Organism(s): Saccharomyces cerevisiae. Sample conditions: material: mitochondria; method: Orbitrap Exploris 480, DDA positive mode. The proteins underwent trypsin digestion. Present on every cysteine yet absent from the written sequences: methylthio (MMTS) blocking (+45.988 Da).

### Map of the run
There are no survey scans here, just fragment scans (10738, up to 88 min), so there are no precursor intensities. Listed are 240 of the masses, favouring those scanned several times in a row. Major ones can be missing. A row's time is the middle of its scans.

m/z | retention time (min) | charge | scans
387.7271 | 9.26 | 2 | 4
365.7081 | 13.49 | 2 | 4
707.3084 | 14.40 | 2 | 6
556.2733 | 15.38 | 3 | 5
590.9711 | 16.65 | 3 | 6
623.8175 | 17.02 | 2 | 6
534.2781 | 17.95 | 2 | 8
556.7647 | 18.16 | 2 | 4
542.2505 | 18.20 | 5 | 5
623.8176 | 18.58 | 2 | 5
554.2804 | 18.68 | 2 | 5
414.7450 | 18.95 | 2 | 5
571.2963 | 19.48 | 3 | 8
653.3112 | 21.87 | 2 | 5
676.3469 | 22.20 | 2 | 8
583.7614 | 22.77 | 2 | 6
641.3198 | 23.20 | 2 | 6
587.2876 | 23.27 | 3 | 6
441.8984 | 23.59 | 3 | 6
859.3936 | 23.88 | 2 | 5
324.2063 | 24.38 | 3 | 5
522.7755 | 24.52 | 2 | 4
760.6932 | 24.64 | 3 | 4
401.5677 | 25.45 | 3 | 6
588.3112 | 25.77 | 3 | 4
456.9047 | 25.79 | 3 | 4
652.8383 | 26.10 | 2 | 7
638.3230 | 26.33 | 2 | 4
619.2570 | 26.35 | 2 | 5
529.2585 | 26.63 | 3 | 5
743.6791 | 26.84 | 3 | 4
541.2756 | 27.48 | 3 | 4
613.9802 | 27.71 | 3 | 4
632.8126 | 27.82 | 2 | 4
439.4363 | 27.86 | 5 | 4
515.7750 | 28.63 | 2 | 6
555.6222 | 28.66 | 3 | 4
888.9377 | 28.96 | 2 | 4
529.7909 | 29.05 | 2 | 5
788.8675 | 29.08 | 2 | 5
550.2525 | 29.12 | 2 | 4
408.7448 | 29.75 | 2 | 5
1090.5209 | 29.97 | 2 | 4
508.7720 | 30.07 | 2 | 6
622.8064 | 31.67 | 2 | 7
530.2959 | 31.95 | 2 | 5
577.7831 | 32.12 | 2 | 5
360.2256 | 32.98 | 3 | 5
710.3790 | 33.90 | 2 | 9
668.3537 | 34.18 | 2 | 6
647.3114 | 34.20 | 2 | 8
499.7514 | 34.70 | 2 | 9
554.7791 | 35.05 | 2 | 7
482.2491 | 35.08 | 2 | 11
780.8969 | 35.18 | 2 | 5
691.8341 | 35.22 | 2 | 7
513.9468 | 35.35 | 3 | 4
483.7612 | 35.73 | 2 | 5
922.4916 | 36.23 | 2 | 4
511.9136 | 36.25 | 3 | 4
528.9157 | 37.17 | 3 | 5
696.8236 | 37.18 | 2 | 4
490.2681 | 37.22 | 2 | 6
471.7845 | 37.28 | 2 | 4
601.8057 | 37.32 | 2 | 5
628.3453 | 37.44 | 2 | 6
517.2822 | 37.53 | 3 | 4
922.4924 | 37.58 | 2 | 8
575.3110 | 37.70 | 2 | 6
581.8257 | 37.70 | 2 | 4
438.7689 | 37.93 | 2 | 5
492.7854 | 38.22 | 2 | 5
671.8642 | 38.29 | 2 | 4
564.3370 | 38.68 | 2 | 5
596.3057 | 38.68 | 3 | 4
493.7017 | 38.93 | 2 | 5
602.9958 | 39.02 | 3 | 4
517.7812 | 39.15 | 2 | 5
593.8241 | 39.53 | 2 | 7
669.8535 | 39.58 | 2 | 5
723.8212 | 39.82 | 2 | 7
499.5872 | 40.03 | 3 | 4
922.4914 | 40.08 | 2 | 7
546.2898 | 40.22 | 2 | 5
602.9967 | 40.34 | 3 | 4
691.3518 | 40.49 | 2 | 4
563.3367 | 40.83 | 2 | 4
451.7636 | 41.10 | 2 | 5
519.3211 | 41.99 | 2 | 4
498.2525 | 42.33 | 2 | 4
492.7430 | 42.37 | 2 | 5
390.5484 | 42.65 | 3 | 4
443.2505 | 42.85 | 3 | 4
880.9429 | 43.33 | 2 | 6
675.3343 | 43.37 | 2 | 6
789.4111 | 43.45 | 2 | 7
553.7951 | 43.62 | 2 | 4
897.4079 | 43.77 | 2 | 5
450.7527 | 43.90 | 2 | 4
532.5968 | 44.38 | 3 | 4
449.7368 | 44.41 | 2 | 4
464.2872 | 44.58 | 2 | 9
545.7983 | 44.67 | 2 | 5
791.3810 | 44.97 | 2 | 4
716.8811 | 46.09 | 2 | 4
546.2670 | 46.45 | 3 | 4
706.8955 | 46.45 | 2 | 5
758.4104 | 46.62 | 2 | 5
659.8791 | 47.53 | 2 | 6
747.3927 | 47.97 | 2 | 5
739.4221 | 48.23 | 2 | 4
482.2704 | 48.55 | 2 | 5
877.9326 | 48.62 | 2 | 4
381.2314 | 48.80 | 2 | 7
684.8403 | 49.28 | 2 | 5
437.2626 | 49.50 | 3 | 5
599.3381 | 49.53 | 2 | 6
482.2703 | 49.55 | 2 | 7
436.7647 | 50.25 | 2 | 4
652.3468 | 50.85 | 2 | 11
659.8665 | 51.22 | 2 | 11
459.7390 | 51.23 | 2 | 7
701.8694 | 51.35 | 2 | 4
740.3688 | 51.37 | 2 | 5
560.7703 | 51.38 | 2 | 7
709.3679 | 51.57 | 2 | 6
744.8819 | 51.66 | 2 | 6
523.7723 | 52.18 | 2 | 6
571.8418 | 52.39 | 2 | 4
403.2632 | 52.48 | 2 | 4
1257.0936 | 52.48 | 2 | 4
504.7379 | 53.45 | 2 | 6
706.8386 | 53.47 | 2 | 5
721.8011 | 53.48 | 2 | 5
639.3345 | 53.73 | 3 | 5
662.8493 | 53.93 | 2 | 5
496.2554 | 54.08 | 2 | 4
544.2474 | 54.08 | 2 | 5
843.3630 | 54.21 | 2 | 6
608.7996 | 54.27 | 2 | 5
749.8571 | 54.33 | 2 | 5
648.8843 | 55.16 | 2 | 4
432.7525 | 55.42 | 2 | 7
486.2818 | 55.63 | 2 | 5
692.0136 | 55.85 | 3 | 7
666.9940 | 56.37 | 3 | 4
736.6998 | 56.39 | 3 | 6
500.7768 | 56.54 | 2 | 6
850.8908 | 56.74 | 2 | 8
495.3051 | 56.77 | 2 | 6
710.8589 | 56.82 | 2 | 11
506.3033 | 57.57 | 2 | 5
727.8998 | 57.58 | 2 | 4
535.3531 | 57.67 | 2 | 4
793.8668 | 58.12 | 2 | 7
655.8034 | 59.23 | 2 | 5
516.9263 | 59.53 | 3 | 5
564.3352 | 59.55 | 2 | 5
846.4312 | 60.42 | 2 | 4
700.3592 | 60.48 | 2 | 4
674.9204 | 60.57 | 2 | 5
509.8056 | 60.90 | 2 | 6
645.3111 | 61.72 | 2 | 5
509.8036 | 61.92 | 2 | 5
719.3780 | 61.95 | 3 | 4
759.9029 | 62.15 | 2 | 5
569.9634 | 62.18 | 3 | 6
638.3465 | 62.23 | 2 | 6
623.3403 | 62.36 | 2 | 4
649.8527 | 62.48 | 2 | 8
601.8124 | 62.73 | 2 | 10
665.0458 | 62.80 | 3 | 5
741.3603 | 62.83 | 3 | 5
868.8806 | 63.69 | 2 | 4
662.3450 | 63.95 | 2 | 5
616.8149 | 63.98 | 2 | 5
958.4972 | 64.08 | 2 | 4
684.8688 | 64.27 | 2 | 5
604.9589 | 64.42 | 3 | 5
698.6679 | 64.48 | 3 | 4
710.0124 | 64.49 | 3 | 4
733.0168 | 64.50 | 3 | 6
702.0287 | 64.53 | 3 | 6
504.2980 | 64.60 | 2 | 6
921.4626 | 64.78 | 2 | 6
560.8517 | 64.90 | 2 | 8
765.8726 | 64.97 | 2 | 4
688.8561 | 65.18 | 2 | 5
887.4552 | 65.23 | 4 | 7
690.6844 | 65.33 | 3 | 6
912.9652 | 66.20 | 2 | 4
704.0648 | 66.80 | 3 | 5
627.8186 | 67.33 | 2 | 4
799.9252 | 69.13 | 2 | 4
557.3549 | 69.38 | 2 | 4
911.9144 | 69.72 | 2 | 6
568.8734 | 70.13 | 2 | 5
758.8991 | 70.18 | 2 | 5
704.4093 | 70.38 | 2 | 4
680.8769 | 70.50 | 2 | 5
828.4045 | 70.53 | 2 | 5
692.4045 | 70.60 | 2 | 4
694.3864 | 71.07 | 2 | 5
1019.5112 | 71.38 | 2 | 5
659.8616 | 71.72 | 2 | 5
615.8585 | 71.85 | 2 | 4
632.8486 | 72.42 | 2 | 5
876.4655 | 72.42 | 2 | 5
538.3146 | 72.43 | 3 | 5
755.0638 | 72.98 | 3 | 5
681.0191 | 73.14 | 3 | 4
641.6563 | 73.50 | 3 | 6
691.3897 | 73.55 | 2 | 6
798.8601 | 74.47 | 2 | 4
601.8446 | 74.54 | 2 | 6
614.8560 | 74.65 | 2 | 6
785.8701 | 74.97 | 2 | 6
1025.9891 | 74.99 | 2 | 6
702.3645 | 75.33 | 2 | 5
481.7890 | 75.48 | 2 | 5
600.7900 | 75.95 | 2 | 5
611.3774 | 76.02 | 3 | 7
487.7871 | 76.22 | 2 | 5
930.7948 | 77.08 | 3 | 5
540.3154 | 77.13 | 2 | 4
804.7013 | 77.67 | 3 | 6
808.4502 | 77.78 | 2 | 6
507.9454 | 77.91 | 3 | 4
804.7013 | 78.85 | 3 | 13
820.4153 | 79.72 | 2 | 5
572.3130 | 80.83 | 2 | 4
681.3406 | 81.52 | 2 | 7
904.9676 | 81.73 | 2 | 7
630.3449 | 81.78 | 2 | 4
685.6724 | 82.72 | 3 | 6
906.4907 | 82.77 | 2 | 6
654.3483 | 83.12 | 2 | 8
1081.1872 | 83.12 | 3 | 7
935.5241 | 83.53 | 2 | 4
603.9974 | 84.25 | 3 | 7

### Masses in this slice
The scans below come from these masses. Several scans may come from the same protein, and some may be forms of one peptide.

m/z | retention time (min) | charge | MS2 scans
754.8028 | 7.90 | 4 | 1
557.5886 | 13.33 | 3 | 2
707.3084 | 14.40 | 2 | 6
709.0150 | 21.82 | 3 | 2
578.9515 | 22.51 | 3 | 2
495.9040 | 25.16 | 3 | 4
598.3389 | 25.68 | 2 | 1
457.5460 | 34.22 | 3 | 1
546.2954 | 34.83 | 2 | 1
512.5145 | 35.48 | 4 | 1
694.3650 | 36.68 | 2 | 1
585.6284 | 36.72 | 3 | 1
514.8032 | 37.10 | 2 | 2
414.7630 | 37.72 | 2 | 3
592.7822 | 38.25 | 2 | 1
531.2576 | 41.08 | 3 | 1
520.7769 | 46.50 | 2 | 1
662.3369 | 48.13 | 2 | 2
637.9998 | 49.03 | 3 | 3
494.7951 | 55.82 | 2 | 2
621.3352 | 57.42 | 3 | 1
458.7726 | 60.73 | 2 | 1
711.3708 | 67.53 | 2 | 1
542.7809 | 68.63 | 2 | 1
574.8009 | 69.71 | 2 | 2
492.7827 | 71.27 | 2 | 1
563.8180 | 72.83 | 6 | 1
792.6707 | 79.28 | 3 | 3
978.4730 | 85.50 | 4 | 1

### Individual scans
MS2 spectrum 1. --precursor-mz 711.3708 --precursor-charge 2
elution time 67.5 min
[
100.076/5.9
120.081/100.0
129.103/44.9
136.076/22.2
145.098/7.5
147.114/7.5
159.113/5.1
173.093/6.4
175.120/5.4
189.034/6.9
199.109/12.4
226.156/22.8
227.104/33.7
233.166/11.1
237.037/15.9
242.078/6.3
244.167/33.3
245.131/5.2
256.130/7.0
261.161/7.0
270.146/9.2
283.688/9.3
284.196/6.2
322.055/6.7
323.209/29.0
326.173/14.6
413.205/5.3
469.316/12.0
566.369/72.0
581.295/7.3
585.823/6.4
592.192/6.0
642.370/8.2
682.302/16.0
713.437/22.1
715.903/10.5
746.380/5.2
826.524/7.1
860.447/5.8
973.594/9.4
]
Identified fragments: y(1) at 147.114 | y(2) at 244.167 | y(8) at 860.447 | b(3) at 284.196 | y(1)-H2O at 129.103 | y(2)-H2O at 226.156 | int TVDP at 413.205 | immonium F at 120.081
ID: GLIFMVDSTVDPK
Match confidence: high, 90%

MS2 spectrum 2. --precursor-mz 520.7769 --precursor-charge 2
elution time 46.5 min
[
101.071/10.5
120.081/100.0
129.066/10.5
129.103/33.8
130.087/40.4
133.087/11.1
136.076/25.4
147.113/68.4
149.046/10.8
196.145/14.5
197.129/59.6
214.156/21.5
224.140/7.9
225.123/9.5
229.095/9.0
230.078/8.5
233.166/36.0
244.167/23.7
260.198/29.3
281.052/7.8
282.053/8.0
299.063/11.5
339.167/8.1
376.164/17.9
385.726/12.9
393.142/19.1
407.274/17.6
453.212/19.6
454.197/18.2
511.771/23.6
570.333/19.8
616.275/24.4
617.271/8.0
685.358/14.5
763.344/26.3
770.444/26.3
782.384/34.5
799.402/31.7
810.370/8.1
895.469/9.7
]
Identified fragments: y(1) at 147.113 | y(2) at 260.198 | y(4) at 570.333 | y(5) at 685.358 | y(6) at 799.402 | y(1)-H2O at 129.103 | y(1)-NH3 at 130.087 | b(2)-H2O at 224.140 | b(2)-NH3 at 225.123 | b(3)-NH3 at 339.167 | b(4)-H2O at 453.212 | b(4)-NH3 at 454.197 | b(5)-H2O at 616.275 | b(6)-H2O at 763.344 | a(1) at 101.071 | a(2) at 214.156 | prec-H2O 2+ at 511.771 | int ND at 230.078 | int NDY at 393.142 | immonium F at 120.081 | immonium Y at 136.076
ID: QLNDYFLK
Match confidence: very high, 99%

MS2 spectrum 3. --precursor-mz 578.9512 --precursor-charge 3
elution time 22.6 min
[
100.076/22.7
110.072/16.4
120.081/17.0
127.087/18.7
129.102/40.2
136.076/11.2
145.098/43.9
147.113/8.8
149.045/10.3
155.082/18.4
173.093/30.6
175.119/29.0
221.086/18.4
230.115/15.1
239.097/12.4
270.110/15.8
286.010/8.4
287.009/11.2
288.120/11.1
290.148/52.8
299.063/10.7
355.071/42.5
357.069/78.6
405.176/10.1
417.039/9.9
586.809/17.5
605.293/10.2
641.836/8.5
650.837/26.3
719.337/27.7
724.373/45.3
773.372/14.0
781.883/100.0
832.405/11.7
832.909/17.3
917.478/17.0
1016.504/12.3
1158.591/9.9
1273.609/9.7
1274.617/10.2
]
Identified fragments: y(1) at 175.119 | y(2) at 290.148 | y(3) at 405.176 | y(5) at 605.293 | y(10) 2+ at 586.809 | y(11) 2+ at 650.837 | y(12) 2+ at 724.373 | y(13) 2+ at 781.883 | y(14) 2+ at 832.405 | b(2) at 173.093 | b(3) at 288.120 | b(6) at 719.337 | b(9) at 1016.504 | y(11)-H2O 2+ at 641.836 | y(13)-NH3 2+ at 773.372 | b(2)-H2O at 155.082 | b(3)-H2O at 270.110 | a(2) at 145.098 | immonium F at 120.081 | y(14) 2+ 13C at 832.909
ID: ATDFQRPTVNTVDDR
Match confidence: very high, 99%

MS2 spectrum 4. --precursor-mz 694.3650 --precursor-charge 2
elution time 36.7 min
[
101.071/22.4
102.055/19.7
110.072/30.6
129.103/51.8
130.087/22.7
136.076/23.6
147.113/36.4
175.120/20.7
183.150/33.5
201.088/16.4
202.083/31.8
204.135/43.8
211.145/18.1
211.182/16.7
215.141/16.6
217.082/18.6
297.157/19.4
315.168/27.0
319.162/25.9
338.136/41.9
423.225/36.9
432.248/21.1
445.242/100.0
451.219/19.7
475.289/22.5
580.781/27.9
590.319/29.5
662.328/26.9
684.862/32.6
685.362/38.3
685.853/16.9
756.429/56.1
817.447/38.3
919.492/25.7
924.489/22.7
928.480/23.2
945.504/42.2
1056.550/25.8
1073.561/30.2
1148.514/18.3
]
Identified fragments: y(1) at 147.113 | y(4) at 475.289 | y(5) at 590.319 | y(7) at 817.447 | y(8) at 945.504 | y(9) at 1073.561 | b(2) at 202.083 | b(3) at 315.168 | y(1)-H2O at 129.103 | y(1)-NH3 at 130.087 | y(8)-NH3 at 928.480 | b(3)-H2O at 297.157 | prec-H2O 2+ at 685.362 | prec-NH3 2+ at 685.853 | immonium Q at 101.071
ID: NSLQQNIDSQLK
Match confidence: very high, 99%

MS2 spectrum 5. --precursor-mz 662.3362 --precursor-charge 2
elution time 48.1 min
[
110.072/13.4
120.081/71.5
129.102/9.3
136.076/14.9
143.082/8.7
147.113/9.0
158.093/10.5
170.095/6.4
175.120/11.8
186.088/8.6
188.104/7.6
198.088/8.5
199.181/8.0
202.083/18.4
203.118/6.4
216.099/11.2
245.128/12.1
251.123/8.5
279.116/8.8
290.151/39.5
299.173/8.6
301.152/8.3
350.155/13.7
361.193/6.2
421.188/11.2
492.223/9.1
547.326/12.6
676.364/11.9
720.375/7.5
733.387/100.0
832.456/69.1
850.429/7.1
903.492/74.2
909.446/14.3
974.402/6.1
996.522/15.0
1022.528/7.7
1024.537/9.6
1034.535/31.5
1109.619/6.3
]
Identified fragments: y(1) at 175.120 | y(5) at 547.326 | y(6) at 676.364 | y(7) at 733.387 | y(8) at 832.456 | y(9) at 903.492 | y(10) at 1034.535 | b(2) at 143.082 | b(3) at 290.151 | b(4) at 421.188 | y(1)-NH3 at 158.093 | y(2)-NH3 at 245.128 | int FM-CO at 251.123 | int FM at 279.116 | int AFM at 350.155 | immonium F at 120.081
ID: AAFMAVGETALSR
Match confidence: high, 90%

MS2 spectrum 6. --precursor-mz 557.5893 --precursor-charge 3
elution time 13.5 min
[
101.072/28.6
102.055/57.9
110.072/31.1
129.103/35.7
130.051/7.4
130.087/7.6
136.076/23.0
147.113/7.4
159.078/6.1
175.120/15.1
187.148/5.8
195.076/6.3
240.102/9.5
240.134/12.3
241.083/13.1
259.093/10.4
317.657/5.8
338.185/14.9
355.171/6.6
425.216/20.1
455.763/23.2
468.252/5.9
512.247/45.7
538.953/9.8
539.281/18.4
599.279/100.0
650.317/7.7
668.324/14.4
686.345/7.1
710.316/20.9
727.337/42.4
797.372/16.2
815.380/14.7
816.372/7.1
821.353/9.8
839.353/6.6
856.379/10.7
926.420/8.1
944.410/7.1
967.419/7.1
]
Identified fragments: y(1) at 175.120 | y(2) at 338.185 | y(3) at 425.216 | y(4) at 512.247 | y(5) at 599.279 | y(6) at 727.337 | y(7) at 856.379 | b(6) at 686.345 | b(7) at 815.380 | b(8) at 944.410 | y(6)-NH3 at 710.316 | y(6)-H2O 2+ at 355.171 | y(7)-NH3 at 839.353 | y(8)-H2O at 967.419 | b(2)-H2O at 240.134 | b(4)-H2O at 468.252 | b(5)-H2O at 539.281 | b(6)-H2O at 668.324 | b(7)-H2O at 797.372 | b(8)-H2O at 926.420 | a(1) at 102.055 | int EE-H2O at 241.083 | int EE at 259.093 | immonium Q at 101.072 | immonium Y at 136.076
ID: EKLDAEEEQSSSYR
Match confidence: very high, 99%

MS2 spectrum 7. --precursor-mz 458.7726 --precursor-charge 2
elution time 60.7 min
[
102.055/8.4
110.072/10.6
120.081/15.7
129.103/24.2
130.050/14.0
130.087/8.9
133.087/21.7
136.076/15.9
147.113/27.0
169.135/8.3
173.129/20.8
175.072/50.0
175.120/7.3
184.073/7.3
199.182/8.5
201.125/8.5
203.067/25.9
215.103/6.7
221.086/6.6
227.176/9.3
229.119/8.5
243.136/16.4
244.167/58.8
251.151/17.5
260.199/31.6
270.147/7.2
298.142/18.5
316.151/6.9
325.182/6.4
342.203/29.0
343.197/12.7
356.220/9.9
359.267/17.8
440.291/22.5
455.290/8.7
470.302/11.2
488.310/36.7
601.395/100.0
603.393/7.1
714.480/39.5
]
Identified fragments: y(1) at 147.113 | y(2) at 260.199 | y(3) at 359.267 | y(4) at 488.310 | y(5) at 601.395 | y(6) at 714.480 | b(2) at 203.067 | b(3) at 316.151 | y(1)-H2O at 129.103 | y(1)-NH3 at 130.087 | y(4)-H2O at 470.302 | b(3)-H2O at 298.142 | a(2) at 175.072 | int SI-CO at 173.129 | int IL-CO at 199.182 | int SI at 201.125 | int IL at 227.176 | int EV at 229.119 | int LE at 243.136 | int LEV at 342.203 | int ILE at 356.220 | int ILEV at 455.290 | immonium E at 102.055
ID: DSILEVLK
Match confidence: very high, 99%

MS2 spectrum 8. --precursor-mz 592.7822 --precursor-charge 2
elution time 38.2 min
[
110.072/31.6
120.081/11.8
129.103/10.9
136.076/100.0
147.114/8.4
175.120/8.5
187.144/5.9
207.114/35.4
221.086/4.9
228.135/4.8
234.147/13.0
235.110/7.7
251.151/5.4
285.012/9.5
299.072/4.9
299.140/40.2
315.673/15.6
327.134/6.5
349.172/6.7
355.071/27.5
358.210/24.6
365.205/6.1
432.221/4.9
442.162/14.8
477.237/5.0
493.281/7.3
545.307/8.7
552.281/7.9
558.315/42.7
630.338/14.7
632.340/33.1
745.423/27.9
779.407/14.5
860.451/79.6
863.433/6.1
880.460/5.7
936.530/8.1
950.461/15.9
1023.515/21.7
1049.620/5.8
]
Identified fragments: y(1) at 147.114 | y(4) at 358.210 | y(9) at 863.433 | y(9) 2+ at 432.221 | y(10) at 950.461 | b(2) at 235.110 | y(1)-H2O at 129.103 | a(2) at 207.114 | immonium F at 120.081
ID: SFSGDVSFPGGK
Match confidence: high, 90%
Probably co-isolated: HLIEHVLGPNGLLHTK/3 at m/z 593.34, with b(2) at 251.151 | b(4) at 493.281 | b(5) at 630.338 | y(9) at 936.530 | y(10) at 1049.620

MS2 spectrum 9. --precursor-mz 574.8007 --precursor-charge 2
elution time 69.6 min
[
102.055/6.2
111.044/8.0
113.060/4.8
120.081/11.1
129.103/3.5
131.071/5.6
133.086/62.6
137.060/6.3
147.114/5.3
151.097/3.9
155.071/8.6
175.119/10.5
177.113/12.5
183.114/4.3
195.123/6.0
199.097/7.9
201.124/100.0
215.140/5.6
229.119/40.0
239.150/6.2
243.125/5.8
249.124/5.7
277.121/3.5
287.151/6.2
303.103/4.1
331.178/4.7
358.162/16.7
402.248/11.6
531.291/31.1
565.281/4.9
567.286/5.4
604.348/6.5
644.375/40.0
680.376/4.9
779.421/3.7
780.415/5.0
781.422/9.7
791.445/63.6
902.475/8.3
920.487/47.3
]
Identified fragments: y(1) at 175.119 | y(3) at 402.248 | y(4) at 531.291 | y(5) at 644.375 | y(6) at 791.445 | y(7) at 920.487 | b(2) at 229.119 | b(3) at 358.162 | y(7)-H2O at 902.475 | a(2) at 201.124 | int EF-CO at 249.124 | int EF at 277.121 | immonium E at 102.055 | immonium F at 120.081
ID: DLEFLENIR
Match confidence: very high, 99%

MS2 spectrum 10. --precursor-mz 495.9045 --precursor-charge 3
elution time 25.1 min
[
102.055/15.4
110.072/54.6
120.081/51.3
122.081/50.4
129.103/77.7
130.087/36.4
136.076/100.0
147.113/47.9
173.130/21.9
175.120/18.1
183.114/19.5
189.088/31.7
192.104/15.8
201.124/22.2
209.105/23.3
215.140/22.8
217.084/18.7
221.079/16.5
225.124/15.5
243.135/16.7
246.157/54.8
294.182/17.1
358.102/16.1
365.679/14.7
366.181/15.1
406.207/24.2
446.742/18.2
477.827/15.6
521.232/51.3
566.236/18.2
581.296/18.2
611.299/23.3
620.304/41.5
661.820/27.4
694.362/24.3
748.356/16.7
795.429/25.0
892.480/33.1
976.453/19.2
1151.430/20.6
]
Identified fragments: y(1) at 147.113 | y(2) at 294.182 | y(3) 2+ at 183.114 | y(5) at 581.296 | y(7) at 795.429 | y(8) at 892.480 | y(8) 2+ at 446.742 | y(1)-H2O at 129.103 | y(1)-NH3 at 130.087 | a(2) at 221.079 | int CHA at 358.102 | immonium E at 102.055 | immonium H at 110.072 | immonium F at 120.081
ID: VCHAHPTLSEAFK
Match confidence: very high, 99%

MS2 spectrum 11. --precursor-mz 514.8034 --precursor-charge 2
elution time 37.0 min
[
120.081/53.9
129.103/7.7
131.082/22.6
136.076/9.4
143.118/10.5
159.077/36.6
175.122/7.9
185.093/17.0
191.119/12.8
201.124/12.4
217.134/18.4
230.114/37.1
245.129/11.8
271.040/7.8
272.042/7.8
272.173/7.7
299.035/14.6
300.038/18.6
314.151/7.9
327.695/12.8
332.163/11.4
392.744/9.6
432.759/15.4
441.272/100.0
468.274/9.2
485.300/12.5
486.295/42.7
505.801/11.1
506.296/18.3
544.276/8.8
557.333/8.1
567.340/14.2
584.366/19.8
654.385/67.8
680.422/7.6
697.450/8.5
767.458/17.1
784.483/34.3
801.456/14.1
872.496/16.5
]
Identified fragments: y(1) at 175.122 | y(2) at 272.173 | prec-H2O 2+ at 505.801 | prec-NH3 2+ at 506.296
ID: AQSVKSRPR
Match confidence: very low, 25%
Also possible: RSQKEKPR - very low, 10%; something else - moderate, 65%
Another sequence also explains some of the peaks.

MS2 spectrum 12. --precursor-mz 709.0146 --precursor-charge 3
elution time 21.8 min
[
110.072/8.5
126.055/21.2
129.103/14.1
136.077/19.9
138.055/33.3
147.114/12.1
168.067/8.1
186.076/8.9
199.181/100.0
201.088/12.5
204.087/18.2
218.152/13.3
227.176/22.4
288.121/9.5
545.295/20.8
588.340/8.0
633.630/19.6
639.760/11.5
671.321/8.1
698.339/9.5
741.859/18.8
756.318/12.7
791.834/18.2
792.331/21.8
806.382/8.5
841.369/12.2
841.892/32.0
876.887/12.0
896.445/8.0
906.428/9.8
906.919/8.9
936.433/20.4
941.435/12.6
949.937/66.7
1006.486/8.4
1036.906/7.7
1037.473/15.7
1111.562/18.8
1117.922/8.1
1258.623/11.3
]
Identified fragments: y(1) at 147.114 | y(2) at 218.152 | y(6) at 588.340 | y(9) at 896.445 | y(11) at 1111.562 | y(12) at 1258.623 | y(13) 2+ at 698.339 | y(14) 2+ at 741.859 | y(15) 2+ at 806.382 | y(16) 2+ at 841.892 | y(17) 2+ at 906.428 | y(18) 2+ at 949.937 | y(18) 3+ at 633.630 | y(19) 2+ at 1006.486 | y(19) 3+ at 671.321 | b(2) at 227.176 | y(1)-H2O at 129.103 | y(18)-NH3 2+ at 941.435 | a(2) at 199.181 | int EA at 201.088 | int SEA at 288.121 | immonium H at 110.072
ID: LISEAESHFSQGNHAEAVAK
Match confidence: very high, 99%

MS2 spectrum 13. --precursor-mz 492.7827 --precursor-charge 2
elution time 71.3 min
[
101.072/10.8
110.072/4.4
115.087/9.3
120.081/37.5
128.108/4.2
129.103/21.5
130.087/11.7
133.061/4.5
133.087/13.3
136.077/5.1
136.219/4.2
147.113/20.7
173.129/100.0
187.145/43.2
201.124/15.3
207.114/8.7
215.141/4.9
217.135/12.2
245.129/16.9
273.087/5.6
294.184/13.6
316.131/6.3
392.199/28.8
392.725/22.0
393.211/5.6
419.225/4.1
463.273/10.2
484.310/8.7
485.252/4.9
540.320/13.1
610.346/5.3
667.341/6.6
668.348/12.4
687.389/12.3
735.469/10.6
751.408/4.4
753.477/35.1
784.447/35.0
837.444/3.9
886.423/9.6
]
Identified fragments: y(1) at 147.113 | y(2) at 294.184 | y(4) at 540.320 | y(5) at 687.389 | y(6) at 784.447 | y(6) 2+ at 392.725 | b(2) at 201.124 | y(1)-H2O at 129.103 | y(1)-NH3 at 130.087 | a(2) at 173.129 | int PF-CO at 217.135 | int PF at 245.129 | int PFF at 392.199 | immonium F at 120.081
ID: TVPFFVFK
Match confidence: very high, 99%

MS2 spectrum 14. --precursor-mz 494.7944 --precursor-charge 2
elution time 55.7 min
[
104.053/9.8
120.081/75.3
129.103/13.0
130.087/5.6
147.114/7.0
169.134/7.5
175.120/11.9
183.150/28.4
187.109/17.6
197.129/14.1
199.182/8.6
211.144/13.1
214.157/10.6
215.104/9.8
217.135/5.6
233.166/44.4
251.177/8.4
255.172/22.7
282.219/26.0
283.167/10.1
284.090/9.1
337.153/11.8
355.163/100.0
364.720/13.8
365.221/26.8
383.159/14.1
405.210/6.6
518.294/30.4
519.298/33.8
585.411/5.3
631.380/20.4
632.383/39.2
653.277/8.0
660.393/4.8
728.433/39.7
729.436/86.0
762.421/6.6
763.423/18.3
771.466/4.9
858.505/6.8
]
Identified fragments: y(1) at 175.120 | y(3) at 405.210 | y(4) at 518.294 | y(5) at 631.380 | y(6) at 728.433 | y(6) 2+ at 364.720 | a(2) at 233.166 | immonium F at 120.081
ID: FIPLLTER
Match confidence: very high, 99%

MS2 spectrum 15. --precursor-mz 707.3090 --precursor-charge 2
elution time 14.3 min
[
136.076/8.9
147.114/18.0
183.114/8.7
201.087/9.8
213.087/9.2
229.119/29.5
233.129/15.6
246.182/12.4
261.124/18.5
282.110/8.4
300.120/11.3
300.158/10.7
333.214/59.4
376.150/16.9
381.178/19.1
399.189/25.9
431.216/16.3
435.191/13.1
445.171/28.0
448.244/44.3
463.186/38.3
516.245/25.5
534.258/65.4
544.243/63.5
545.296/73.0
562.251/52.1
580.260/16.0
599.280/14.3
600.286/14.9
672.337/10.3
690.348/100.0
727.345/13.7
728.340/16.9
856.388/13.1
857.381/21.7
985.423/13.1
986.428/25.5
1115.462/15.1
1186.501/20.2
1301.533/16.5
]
Relative to scan 6, this peptide measures about 257.14 Da lighter. Recurring here: that scan's y(5), y(6) and y(7).
Identified fragments: y(5) at 599.280 | y(6) at 727.345 | y(7) at 856.388 | y(8) at 985.423 | b(2) at 229.119 | b(3) at 300.158 | immonium Y at 136.076
ID: LDAEEEQSSSYR
Match confidence: high, 90%

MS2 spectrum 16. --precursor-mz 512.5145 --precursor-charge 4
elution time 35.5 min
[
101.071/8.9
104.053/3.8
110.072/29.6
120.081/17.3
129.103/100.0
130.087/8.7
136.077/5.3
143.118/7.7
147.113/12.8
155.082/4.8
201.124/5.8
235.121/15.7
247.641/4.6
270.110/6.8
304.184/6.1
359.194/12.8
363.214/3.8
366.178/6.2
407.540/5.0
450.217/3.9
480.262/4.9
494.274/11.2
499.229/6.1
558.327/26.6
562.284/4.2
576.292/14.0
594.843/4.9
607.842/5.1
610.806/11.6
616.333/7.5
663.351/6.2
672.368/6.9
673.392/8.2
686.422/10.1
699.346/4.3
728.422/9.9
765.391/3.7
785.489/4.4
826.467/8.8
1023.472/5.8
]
Identified fragments: y(1) at 147.113 | y(3) at 359.194 | y(6) at 673.392 | y(10) 2+ at 562.284 | y(11) 2+ at 610.806 | y(11) 3+ at 407.540 | b(2) at 235.121 | b(6) at 699.346 | y(1)-H2O at 129.103 | y(1)-NH3 at 130.087 | int PGD at 270.110 | immonium M at 104.053 | immonium H at 110.072 | immonium F at 120.081 | immonium Y at 136.077
ID: HPSYTLKPGDMFSVKPDK
Match confidence: high, 90%

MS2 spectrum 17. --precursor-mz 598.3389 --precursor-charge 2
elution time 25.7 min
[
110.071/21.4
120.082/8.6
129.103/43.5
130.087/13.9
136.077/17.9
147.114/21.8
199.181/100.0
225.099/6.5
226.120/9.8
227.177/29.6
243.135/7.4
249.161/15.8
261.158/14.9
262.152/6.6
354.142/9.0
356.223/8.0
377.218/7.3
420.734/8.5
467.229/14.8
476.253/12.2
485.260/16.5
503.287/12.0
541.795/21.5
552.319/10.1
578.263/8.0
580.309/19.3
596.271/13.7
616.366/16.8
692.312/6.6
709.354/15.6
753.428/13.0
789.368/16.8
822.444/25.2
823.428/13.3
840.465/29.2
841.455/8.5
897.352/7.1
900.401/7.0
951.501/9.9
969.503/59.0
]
Identified fragments: y(1) at 147.114 | y(2) at 261.158 | y(4) at 503.287 | y(5) at 616.366 | y(6) at 753.428 | y(6) 2+ at 377.218 | y(7) at 840.465 | y(7) 2+ at 420.734 | y(8) at 969.503 | y(8) 2+ at 485.260 | y(9) 2+ at 541.795 | b(2) at 227.177 | b(3) at 356.223 | b(5) at 580.309 | b(7) at 822.444 | y(1)-H2O at 129.103 | y(1)-NH3 at 130.087 | y(7)-NH3 at 823.428 | y(8)-H2O at 951.501 | y(8)-H2O 2+ at 476.253 | a(2) at 199.181 | a(5) at 552.319 | int SH at 225.099 | int IE at 243.135 | int ESH at 354.142 | int IESH at 467.229 | immonium H at 110.071
ID: LIESHLELNK
Match confidence: very high, 99%

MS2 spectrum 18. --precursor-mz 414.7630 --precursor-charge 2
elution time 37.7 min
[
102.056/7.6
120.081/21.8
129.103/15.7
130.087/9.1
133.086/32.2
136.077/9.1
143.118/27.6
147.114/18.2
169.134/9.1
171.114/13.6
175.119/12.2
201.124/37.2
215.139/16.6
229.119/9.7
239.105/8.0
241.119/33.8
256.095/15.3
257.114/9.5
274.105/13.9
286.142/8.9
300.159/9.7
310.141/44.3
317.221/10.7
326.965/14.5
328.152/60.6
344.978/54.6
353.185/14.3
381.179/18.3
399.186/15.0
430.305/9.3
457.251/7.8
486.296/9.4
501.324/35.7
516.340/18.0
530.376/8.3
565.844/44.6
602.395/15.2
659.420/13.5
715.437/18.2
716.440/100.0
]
Identified fragments: y(1) at 147.114 | y(3) at 317.221 | y(4) at 430.305 | y(7) at 715.437 | b(2) at 171.114 | b(3) at 300.159 | y(1)-H2O at 129.103 | y(1)-NH3 at 130.087 | a(2) at 143.118 | immonium E at 102.056
ID: IGEVLGIK
Match confidence: high, 90%

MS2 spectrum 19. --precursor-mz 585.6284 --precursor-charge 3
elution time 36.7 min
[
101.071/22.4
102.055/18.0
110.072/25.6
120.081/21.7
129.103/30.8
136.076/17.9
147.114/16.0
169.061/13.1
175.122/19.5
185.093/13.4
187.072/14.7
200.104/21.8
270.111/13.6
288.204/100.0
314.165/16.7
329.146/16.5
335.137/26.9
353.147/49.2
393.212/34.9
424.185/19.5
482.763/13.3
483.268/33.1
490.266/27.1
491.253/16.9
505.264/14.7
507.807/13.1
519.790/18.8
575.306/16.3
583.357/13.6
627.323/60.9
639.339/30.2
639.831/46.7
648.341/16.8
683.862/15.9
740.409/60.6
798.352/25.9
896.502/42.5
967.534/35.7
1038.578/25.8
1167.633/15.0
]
Identified fragments: y(1) at 175.122 | y(2) at 288.204 | y(4) at 490.266 | y(5) at 627.323 | y(5) 2+ at 314.165 | y(6) at 740.409 | y(8) at 896.502 | y(9) at 967.534 | y(10) at 1038.578 | y(10) 2+ at 519.790 | y(11) at 1167.633 | y(12) 2+ at 648.341 | y(13) 2+ at 683.862 | b(2) at 187.072 | y(11)-H2O 2+ at 575.306 | y(12)-H2O 2+ at 639.339 | y(12)-NH3 2+ at 639.831 | b(2)-H2O at 169.061 | b(3)-H2O at 270.111 | a(1) at 102.055 | int AQ at 200.104 | int AQE at 329.146 | immonium Q at 101.071 | immonium H at 110.072
ID: EGTTAQEAAGVIHSDLR
Match confidence: very high, 99%

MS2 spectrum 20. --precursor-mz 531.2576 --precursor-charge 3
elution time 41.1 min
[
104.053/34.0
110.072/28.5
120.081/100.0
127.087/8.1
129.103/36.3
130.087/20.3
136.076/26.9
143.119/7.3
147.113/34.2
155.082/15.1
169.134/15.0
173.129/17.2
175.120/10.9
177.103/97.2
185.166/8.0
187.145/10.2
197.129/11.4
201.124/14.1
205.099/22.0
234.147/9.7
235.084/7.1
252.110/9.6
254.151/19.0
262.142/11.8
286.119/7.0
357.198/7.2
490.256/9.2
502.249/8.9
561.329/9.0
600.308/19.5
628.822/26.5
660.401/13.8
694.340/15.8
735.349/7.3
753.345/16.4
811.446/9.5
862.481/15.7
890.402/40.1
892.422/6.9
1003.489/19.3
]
Identified fragments: y(1) at 147.113 | y(2) at 262.142 | y(6) at 753.345 | y(7) at 890.402 | y(8) at 1003.489 | y(8) 2+ at 502.249 | y(10) 2+ at 600.308 | y(11) 2+ at 628.822 | y(12) 2+ at 694.340 | b(2) at 205.099 | y(1)-H2O at 129.103 | y(1)-NH3 at 130.087 | a(2) at 177.103 | int GP-CO at 127.087 | int GP at 155.082 | int PV-CO at 169.134 | int PV at 197.129 | int GPV at 254.151 | immonium M at 104.053 | immonium H at 110.072 | immonium F at 120.081
ID: GFMGPVIHEQSFDK
Match confidence: very high, 99%

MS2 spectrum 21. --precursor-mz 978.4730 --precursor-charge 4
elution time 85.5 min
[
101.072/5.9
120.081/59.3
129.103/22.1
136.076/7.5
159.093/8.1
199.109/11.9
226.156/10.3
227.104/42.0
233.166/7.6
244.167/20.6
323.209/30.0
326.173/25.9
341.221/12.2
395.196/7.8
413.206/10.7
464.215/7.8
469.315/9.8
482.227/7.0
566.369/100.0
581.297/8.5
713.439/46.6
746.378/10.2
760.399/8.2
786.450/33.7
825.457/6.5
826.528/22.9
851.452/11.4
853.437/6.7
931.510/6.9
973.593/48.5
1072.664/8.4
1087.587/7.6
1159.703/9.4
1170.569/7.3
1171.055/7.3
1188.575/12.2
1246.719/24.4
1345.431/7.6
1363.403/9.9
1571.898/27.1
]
Identified fragments: y(7) at 851.452 | y(13) 2+ at 760.399 | y(15) 2+ at 853.437 | y(21) 2+ at 1170.569 | b(4) at 464.215 | immonium Q at 101.072 | immonium F at 120.081 | immonium Y at 136.076
ID: FTSQFQYTVLNEITDSMSLGEPSAHYLPSHQLNR
Match confidence: low, 60%
Also possible: something else - low, 40%

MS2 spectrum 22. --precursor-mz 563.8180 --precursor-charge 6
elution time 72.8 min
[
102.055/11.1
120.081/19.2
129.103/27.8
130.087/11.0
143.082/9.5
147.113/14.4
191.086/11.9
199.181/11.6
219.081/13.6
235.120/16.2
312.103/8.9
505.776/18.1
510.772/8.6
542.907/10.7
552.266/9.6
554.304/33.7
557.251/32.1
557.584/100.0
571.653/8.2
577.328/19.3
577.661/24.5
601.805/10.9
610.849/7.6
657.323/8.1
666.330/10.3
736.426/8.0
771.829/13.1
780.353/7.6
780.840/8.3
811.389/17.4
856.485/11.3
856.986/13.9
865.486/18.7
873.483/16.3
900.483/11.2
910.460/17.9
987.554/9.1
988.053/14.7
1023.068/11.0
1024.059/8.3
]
Identified fragments: y(1) at 147.113 | y(6) at 736.426 | y(7) at 873.483 | y(8) 2+ at 505.776 | y(9) 2+ at 554.304 | y(10) 2+ at 610.849 | b(14) 2+ at 865.486 | b(14) 3+ at 577.328 | b(16) 2+ at 987.554 | b(17) 2+ at 1023.068 | y(1)-H2O at 129.103 | y(1)-NH3 at 130.087 | b(14)-H2O 2+ at 856.485 | immonium E at 102.055 | immonium F at 120.081 | b(14) 3+ 13C at 577.661 | b(14)-H2O 2+ 13C at 856.986 | b(16) 2+ 13C at 988.053
ID: KPFFTPWKPRPFLSPFAILPHHLEISFK
Match confidence: high, 90%

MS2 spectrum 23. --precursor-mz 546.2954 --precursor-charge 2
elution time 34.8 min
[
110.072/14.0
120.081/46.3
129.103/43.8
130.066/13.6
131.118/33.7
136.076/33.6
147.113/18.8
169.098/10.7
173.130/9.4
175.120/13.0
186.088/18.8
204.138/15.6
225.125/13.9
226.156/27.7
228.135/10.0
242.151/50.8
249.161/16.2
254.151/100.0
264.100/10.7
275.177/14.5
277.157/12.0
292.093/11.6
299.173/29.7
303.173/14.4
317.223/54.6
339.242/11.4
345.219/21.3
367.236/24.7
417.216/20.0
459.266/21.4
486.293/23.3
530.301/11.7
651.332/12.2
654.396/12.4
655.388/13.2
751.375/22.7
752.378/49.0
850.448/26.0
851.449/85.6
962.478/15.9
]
Identified fragments: y(1) at 175.120 | y(6) at 751.375 | y(7) at 850.448 | b(2) at 242.151 | y(7)-NH3 2+ at 417.216 | b(2)-NH3 at 225.125 | immonium F at 120.081
ID: LQVTEFAQR
Match confidence: very high, 99%

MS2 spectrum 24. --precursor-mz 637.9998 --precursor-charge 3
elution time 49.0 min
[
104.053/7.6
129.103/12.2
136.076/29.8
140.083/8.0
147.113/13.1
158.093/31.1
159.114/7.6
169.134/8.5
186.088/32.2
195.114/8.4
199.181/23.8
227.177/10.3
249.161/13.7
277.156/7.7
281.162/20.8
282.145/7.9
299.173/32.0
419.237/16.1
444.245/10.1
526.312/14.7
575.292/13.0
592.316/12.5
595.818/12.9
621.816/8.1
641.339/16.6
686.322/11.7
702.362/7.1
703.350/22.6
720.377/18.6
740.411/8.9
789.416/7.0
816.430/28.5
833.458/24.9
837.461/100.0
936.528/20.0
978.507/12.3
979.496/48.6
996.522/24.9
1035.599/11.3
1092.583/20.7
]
Identified fragments: y(4) at 526.312 | y(5) at 641.339 | y(6) at 740.411 | y(7) at 837.461 | y(7) 2+ at 419.237 | y(8) at 936.528 | y(9) at 1035.599 | b(2) at 227.177 | y(1)-NH3 at 158.093 | a(2) at 199.181 | immonium M at 104.053
ID: LLDTDTSMVVPVDTHIR
Match confidence: high, 90%

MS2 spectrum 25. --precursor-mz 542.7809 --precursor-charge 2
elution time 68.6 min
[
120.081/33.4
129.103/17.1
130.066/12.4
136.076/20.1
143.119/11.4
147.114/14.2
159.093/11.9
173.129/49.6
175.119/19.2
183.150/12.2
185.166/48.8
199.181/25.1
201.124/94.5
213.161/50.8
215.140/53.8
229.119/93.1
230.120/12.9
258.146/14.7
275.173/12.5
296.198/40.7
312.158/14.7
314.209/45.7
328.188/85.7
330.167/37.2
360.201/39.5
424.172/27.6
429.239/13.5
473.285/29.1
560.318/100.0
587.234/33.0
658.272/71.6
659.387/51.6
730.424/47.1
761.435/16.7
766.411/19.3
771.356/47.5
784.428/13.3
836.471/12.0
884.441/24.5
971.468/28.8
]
Identified fragments: y(1) at 147.114 | y(2) at 275.173 | y(3) at 424.172 | y(4) at 587.234 | y(5) at 658.272 | y(6) at 771.356 | y(7) at 884.441 | y(8) at 971.468 | b(2) at 201.124 | b(3) at 314.209 | y(1)-H2O at 129.103 | y(2)-NH3 at 258.146 | b(3)-H2O at 296.198 | a(2) at 173.129 | immonium Y at 136.076
ID: LSLLAYCQK
Match confidence: very high, 99%

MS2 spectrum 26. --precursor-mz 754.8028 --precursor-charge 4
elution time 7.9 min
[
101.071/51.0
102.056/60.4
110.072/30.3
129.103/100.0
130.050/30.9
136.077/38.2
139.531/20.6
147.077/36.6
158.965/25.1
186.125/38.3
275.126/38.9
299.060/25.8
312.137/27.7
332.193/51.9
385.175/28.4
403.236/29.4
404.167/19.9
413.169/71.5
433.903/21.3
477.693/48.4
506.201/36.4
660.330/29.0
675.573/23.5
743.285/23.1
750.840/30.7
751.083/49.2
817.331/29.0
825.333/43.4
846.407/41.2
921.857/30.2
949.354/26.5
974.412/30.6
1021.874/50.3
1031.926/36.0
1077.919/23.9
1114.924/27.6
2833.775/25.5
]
Identified fragments: y(1) at 147.077 | y(3) at 332.193 | y(4) at 403.236 | y(6) at 660.330 | y(8) at 846.407 | y(14) 2+ at 817.331 | y(18) 2+ at 1031.926 | b(2) at 275.126 | b(5) 2+ at 312.137 | b(7) at 825.333 | b(7) 2+ at 413.169 | b(8) 2+ at 477.693 | b(9) 2+ at 506.201 | b(17) 2+ at 1021.874 | b(19) 3+ at 743.285 | y(1)-NH3 at 130.050 | b(3)-H2O at 385.175 | b(7)-H2O 2+ at 404.167 | int GK at 186.125 | immonium Q at 101.071 | immonium E at 102.056 | immonium H at 110.072 | immonium Y at 136.077
ID: HHQYGSDEGEQDYHDDEQGEEQAGKQ
Match confidence: very high, 99%

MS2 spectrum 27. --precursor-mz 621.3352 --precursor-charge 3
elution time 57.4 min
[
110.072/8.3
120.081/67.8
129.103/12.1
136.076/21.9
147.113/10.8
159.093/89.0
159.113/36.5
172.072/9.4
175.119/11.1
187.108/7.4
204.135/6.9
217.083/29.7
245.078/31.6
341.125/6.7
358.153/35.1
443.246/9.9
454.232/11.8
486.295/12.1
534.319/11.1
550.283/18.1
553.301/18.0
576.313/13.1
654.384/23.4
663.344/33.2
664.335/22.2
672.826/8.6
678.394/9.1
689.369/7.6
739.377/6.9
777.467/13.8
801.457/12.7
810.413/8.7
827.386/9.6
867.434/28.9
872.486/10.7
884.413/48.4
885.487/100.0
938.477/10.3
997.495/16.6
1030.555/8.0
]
Identified fragments: y(1) at 175.119 | y(5) at 576.313 | y(6) at 663.344 | y(7) at 810.413 | y(8) at 867.434 | y(9) at 938.477 | b(7) at 678.394 | b(8) at 777.467 | immonium H at 110.072 | immonium F at 120.081
ID: IGAIHSVVFAGFSSNSLR
Match confidence: high, 90%
Probably co-isolated: DELGYNPFMR/2 at m/z 621.29, with b(2) at 245.078 | y(4) at 550.283 | y(6) at 827.386 | y(7) at 884.413 | y(8) at 997.495

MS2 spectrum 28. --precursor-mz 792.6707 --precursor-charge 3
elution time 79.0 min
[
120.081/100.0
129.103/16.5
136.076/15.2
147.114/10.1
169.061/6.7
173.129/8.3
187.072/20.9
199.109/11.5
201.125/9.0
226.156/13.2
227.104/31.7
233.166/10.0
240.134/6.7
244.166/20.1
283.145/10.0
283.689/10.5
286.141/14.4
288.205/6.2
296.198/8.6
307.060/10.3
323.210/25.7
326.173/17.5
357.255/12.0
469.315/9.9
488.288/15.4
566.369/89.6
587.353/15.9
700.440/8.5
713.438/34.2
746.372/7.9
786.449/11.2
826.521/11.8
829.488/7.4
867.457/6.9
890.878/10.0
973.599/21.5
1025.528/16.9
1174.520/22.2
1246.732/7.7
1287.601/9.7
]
Identified fragments: y(1) at 147.114 | y(3) at 357.255 | y(4) at 488.288 | y(8) at 867.457 | y(10) at 1025.528 | y(11) at 1174.520 | y(12) at 1287.601 | y(17) 2+ at 890.878 | b(2) at 187.072 | b(3) at 286.141 | y(1)-H2O at 129.103 | b(2)-H2O at 169.061 | immonium F at 120.081 | immonium Y at 136.076
ID: EGVFYGACSELCGTGHANMPIK
Match confidence: high, 90%

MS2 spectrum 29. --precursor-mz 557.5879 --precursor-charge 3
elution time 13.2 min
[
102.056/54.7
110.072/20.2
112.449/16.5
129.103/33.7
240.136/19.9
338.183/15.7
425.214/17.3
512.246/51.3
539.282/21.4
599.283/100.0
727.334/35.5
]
The same precursor as scan 6 and at about the same time. Shared peaks include scan 6's y(2), y(3), y(4), y(5) and y(6).
Identified fragments: y(2) at 338.183 | y(3) at 425.214 | y(4) at 512.246 | y(5) at 599.283 | y(6) at 727.334 | b(2)-H2O at 240.136 | b(5)-H2O at 539.282 | a(1) at 102.056
ID: EKLDAEEEQSSSYR
Match confidence: high, 90%

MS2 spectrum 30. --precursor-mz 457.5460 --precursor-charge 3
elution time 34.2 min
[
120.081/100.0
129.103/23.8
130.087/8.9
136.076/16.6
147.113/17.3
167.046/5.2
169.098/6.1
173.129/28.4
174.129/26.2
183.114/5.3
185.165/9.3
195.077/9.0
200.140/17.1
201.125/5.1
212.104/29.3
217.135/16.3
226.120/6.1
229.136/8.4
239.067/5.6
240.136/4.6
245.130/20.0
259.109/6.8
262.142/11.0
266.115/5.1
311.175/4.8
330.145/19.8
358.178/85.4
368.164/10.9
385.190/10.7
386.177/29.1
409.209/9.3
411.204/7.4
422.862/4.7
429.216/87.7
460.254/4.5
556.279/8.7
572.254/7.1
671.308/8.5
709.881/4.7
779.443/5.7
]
Identified fragments: y(1) at 147.113 | y(2) at 262.142 | y(3) at 409.209 | y(4) at 556.279 | y(5) at 671.308 | y(9) 2+ at 572.254 | y(1)-H2O at 129.103 | y(1)-NH3 at 130.087 | a(2) at 200.140 | immonium F at 120.081
ID: NLNDDKDFFDK
Match confidence: very high, 99%

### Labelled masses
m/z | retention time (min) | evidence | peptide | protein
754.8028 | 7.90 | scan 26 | HHQYGSDEGEQDYHDDEQGEEQAGKQ | HBT1
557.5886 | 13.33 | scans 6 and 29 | EKLDAEEEQSSSYR | SYG1
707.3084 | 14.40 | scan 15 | LDAEEEQSSSYR | SYG1
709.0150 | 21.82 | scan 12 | LISEAESHFSQGNHAEAVAK | RNQ1
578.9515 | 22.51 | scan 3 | ATDFQRPTVNTVDDR | SYG1
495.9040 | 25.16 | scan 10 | VCHAHPTLSEAFK | LPD1
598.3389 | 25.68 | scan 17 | LIESHLELNK | AAT1
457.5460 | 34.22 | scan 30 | NLNDDKDFFDK | SEC63
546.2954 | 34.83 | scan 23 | LQVTEFAQR | ARG7
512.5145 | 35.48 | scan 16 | HPSYTLKPGDMFSVKPDK | NAM9
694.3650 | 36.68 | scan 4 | NSLQQNIDSQLK | AAT1
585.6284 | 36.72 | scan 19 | EGTTAQEAAGVIHSDLR | YLF2
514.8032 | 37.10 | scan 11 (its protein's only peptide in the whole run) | AQSVKSRPR (only a guess) | NEM1, if the peptide is right (rests on one peptide)
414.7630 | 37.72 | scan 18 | IGEVLGIK | SEC63
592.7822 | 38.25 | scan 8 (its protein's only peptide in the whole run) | SFSGDVSFPGGK | PCD1 (rests on one peptide)
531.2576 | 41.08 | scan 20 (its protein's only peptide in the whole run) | GFMGPVIHEQSFDK | PUT2 (rests on one peptide)
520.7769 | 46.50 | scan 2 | QLNDYFLK | MRPS9
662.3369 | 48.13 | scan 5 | AAFMAVGETALSR | FSF1
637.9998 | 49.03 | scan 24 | LLDTDTSMVVPVDTHIR | COX2
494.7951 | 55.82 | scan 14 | FIPLLTER | VAC14
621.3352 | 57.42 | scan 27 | IGAIHSVVFAGFSSNSLR | ACS1
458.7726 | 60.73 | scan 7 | DSILEVLK | NCP1
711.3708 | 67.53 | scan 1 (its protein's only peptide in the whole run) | GLIFMVDSTVDPK | SRP102 (rests on one peptide)
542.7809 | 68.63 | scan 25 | LSLLAYCQK | SYG1
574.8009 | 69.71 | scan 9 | DLEFLENIR | YLF2
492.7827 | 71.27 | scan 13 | TVPFFVFK | GET1
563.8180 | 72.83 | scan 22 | KPFFTPWKPRPFLSPFAILPHHLEISFK | NAM9
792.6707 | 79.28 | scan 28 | EGVFYGACSELCGTGHANMPIK | COX2
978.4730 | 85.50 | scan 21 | FTSQFQYTVLNEITDSMSLGEPSAHYLPSHQLNR (uncertain) | NCP1, if the peptide is right

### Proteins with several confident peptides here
- Scans 3, 6, 15, 25 and 29: 4 peptides of Protein SYG1 (SYG1, P40528). These scans cover residues 34-47, 196-204 and 874-888 of its 902 residues.
- Scans 4 and 17: 2 peptides of Aspartate aminotransferase, mitochondrial (AAT1, Q01802). These scans cover residues 73-82 and 318-329 of its 451 residues.
- Scans 9 and 19: 2 peptides of Obg-like ATPase homolog (YLF2, P38746). These scans cover residues 151-159 and 331-347 of its 405 residues.
- Scans 16 and 22: 2 peptides of Small ribosomal subunit protein uS4m (NAM9, P27929). These scans cover residues 139-156 and 419-446 of its 486 residues.
- Scans 18 and 30: 2 peptides of Protein translocation protein SEC63 (SEC63, P14906). These scans cover residues 403-410 and 539-549 of its 663 residues.
- Scans 24 and 28: 2 peptides of Cytochrome c oxidase subunit 2 (COX2, P00410). These scans cover residues 160-176 and 214-235 of its 251 residues.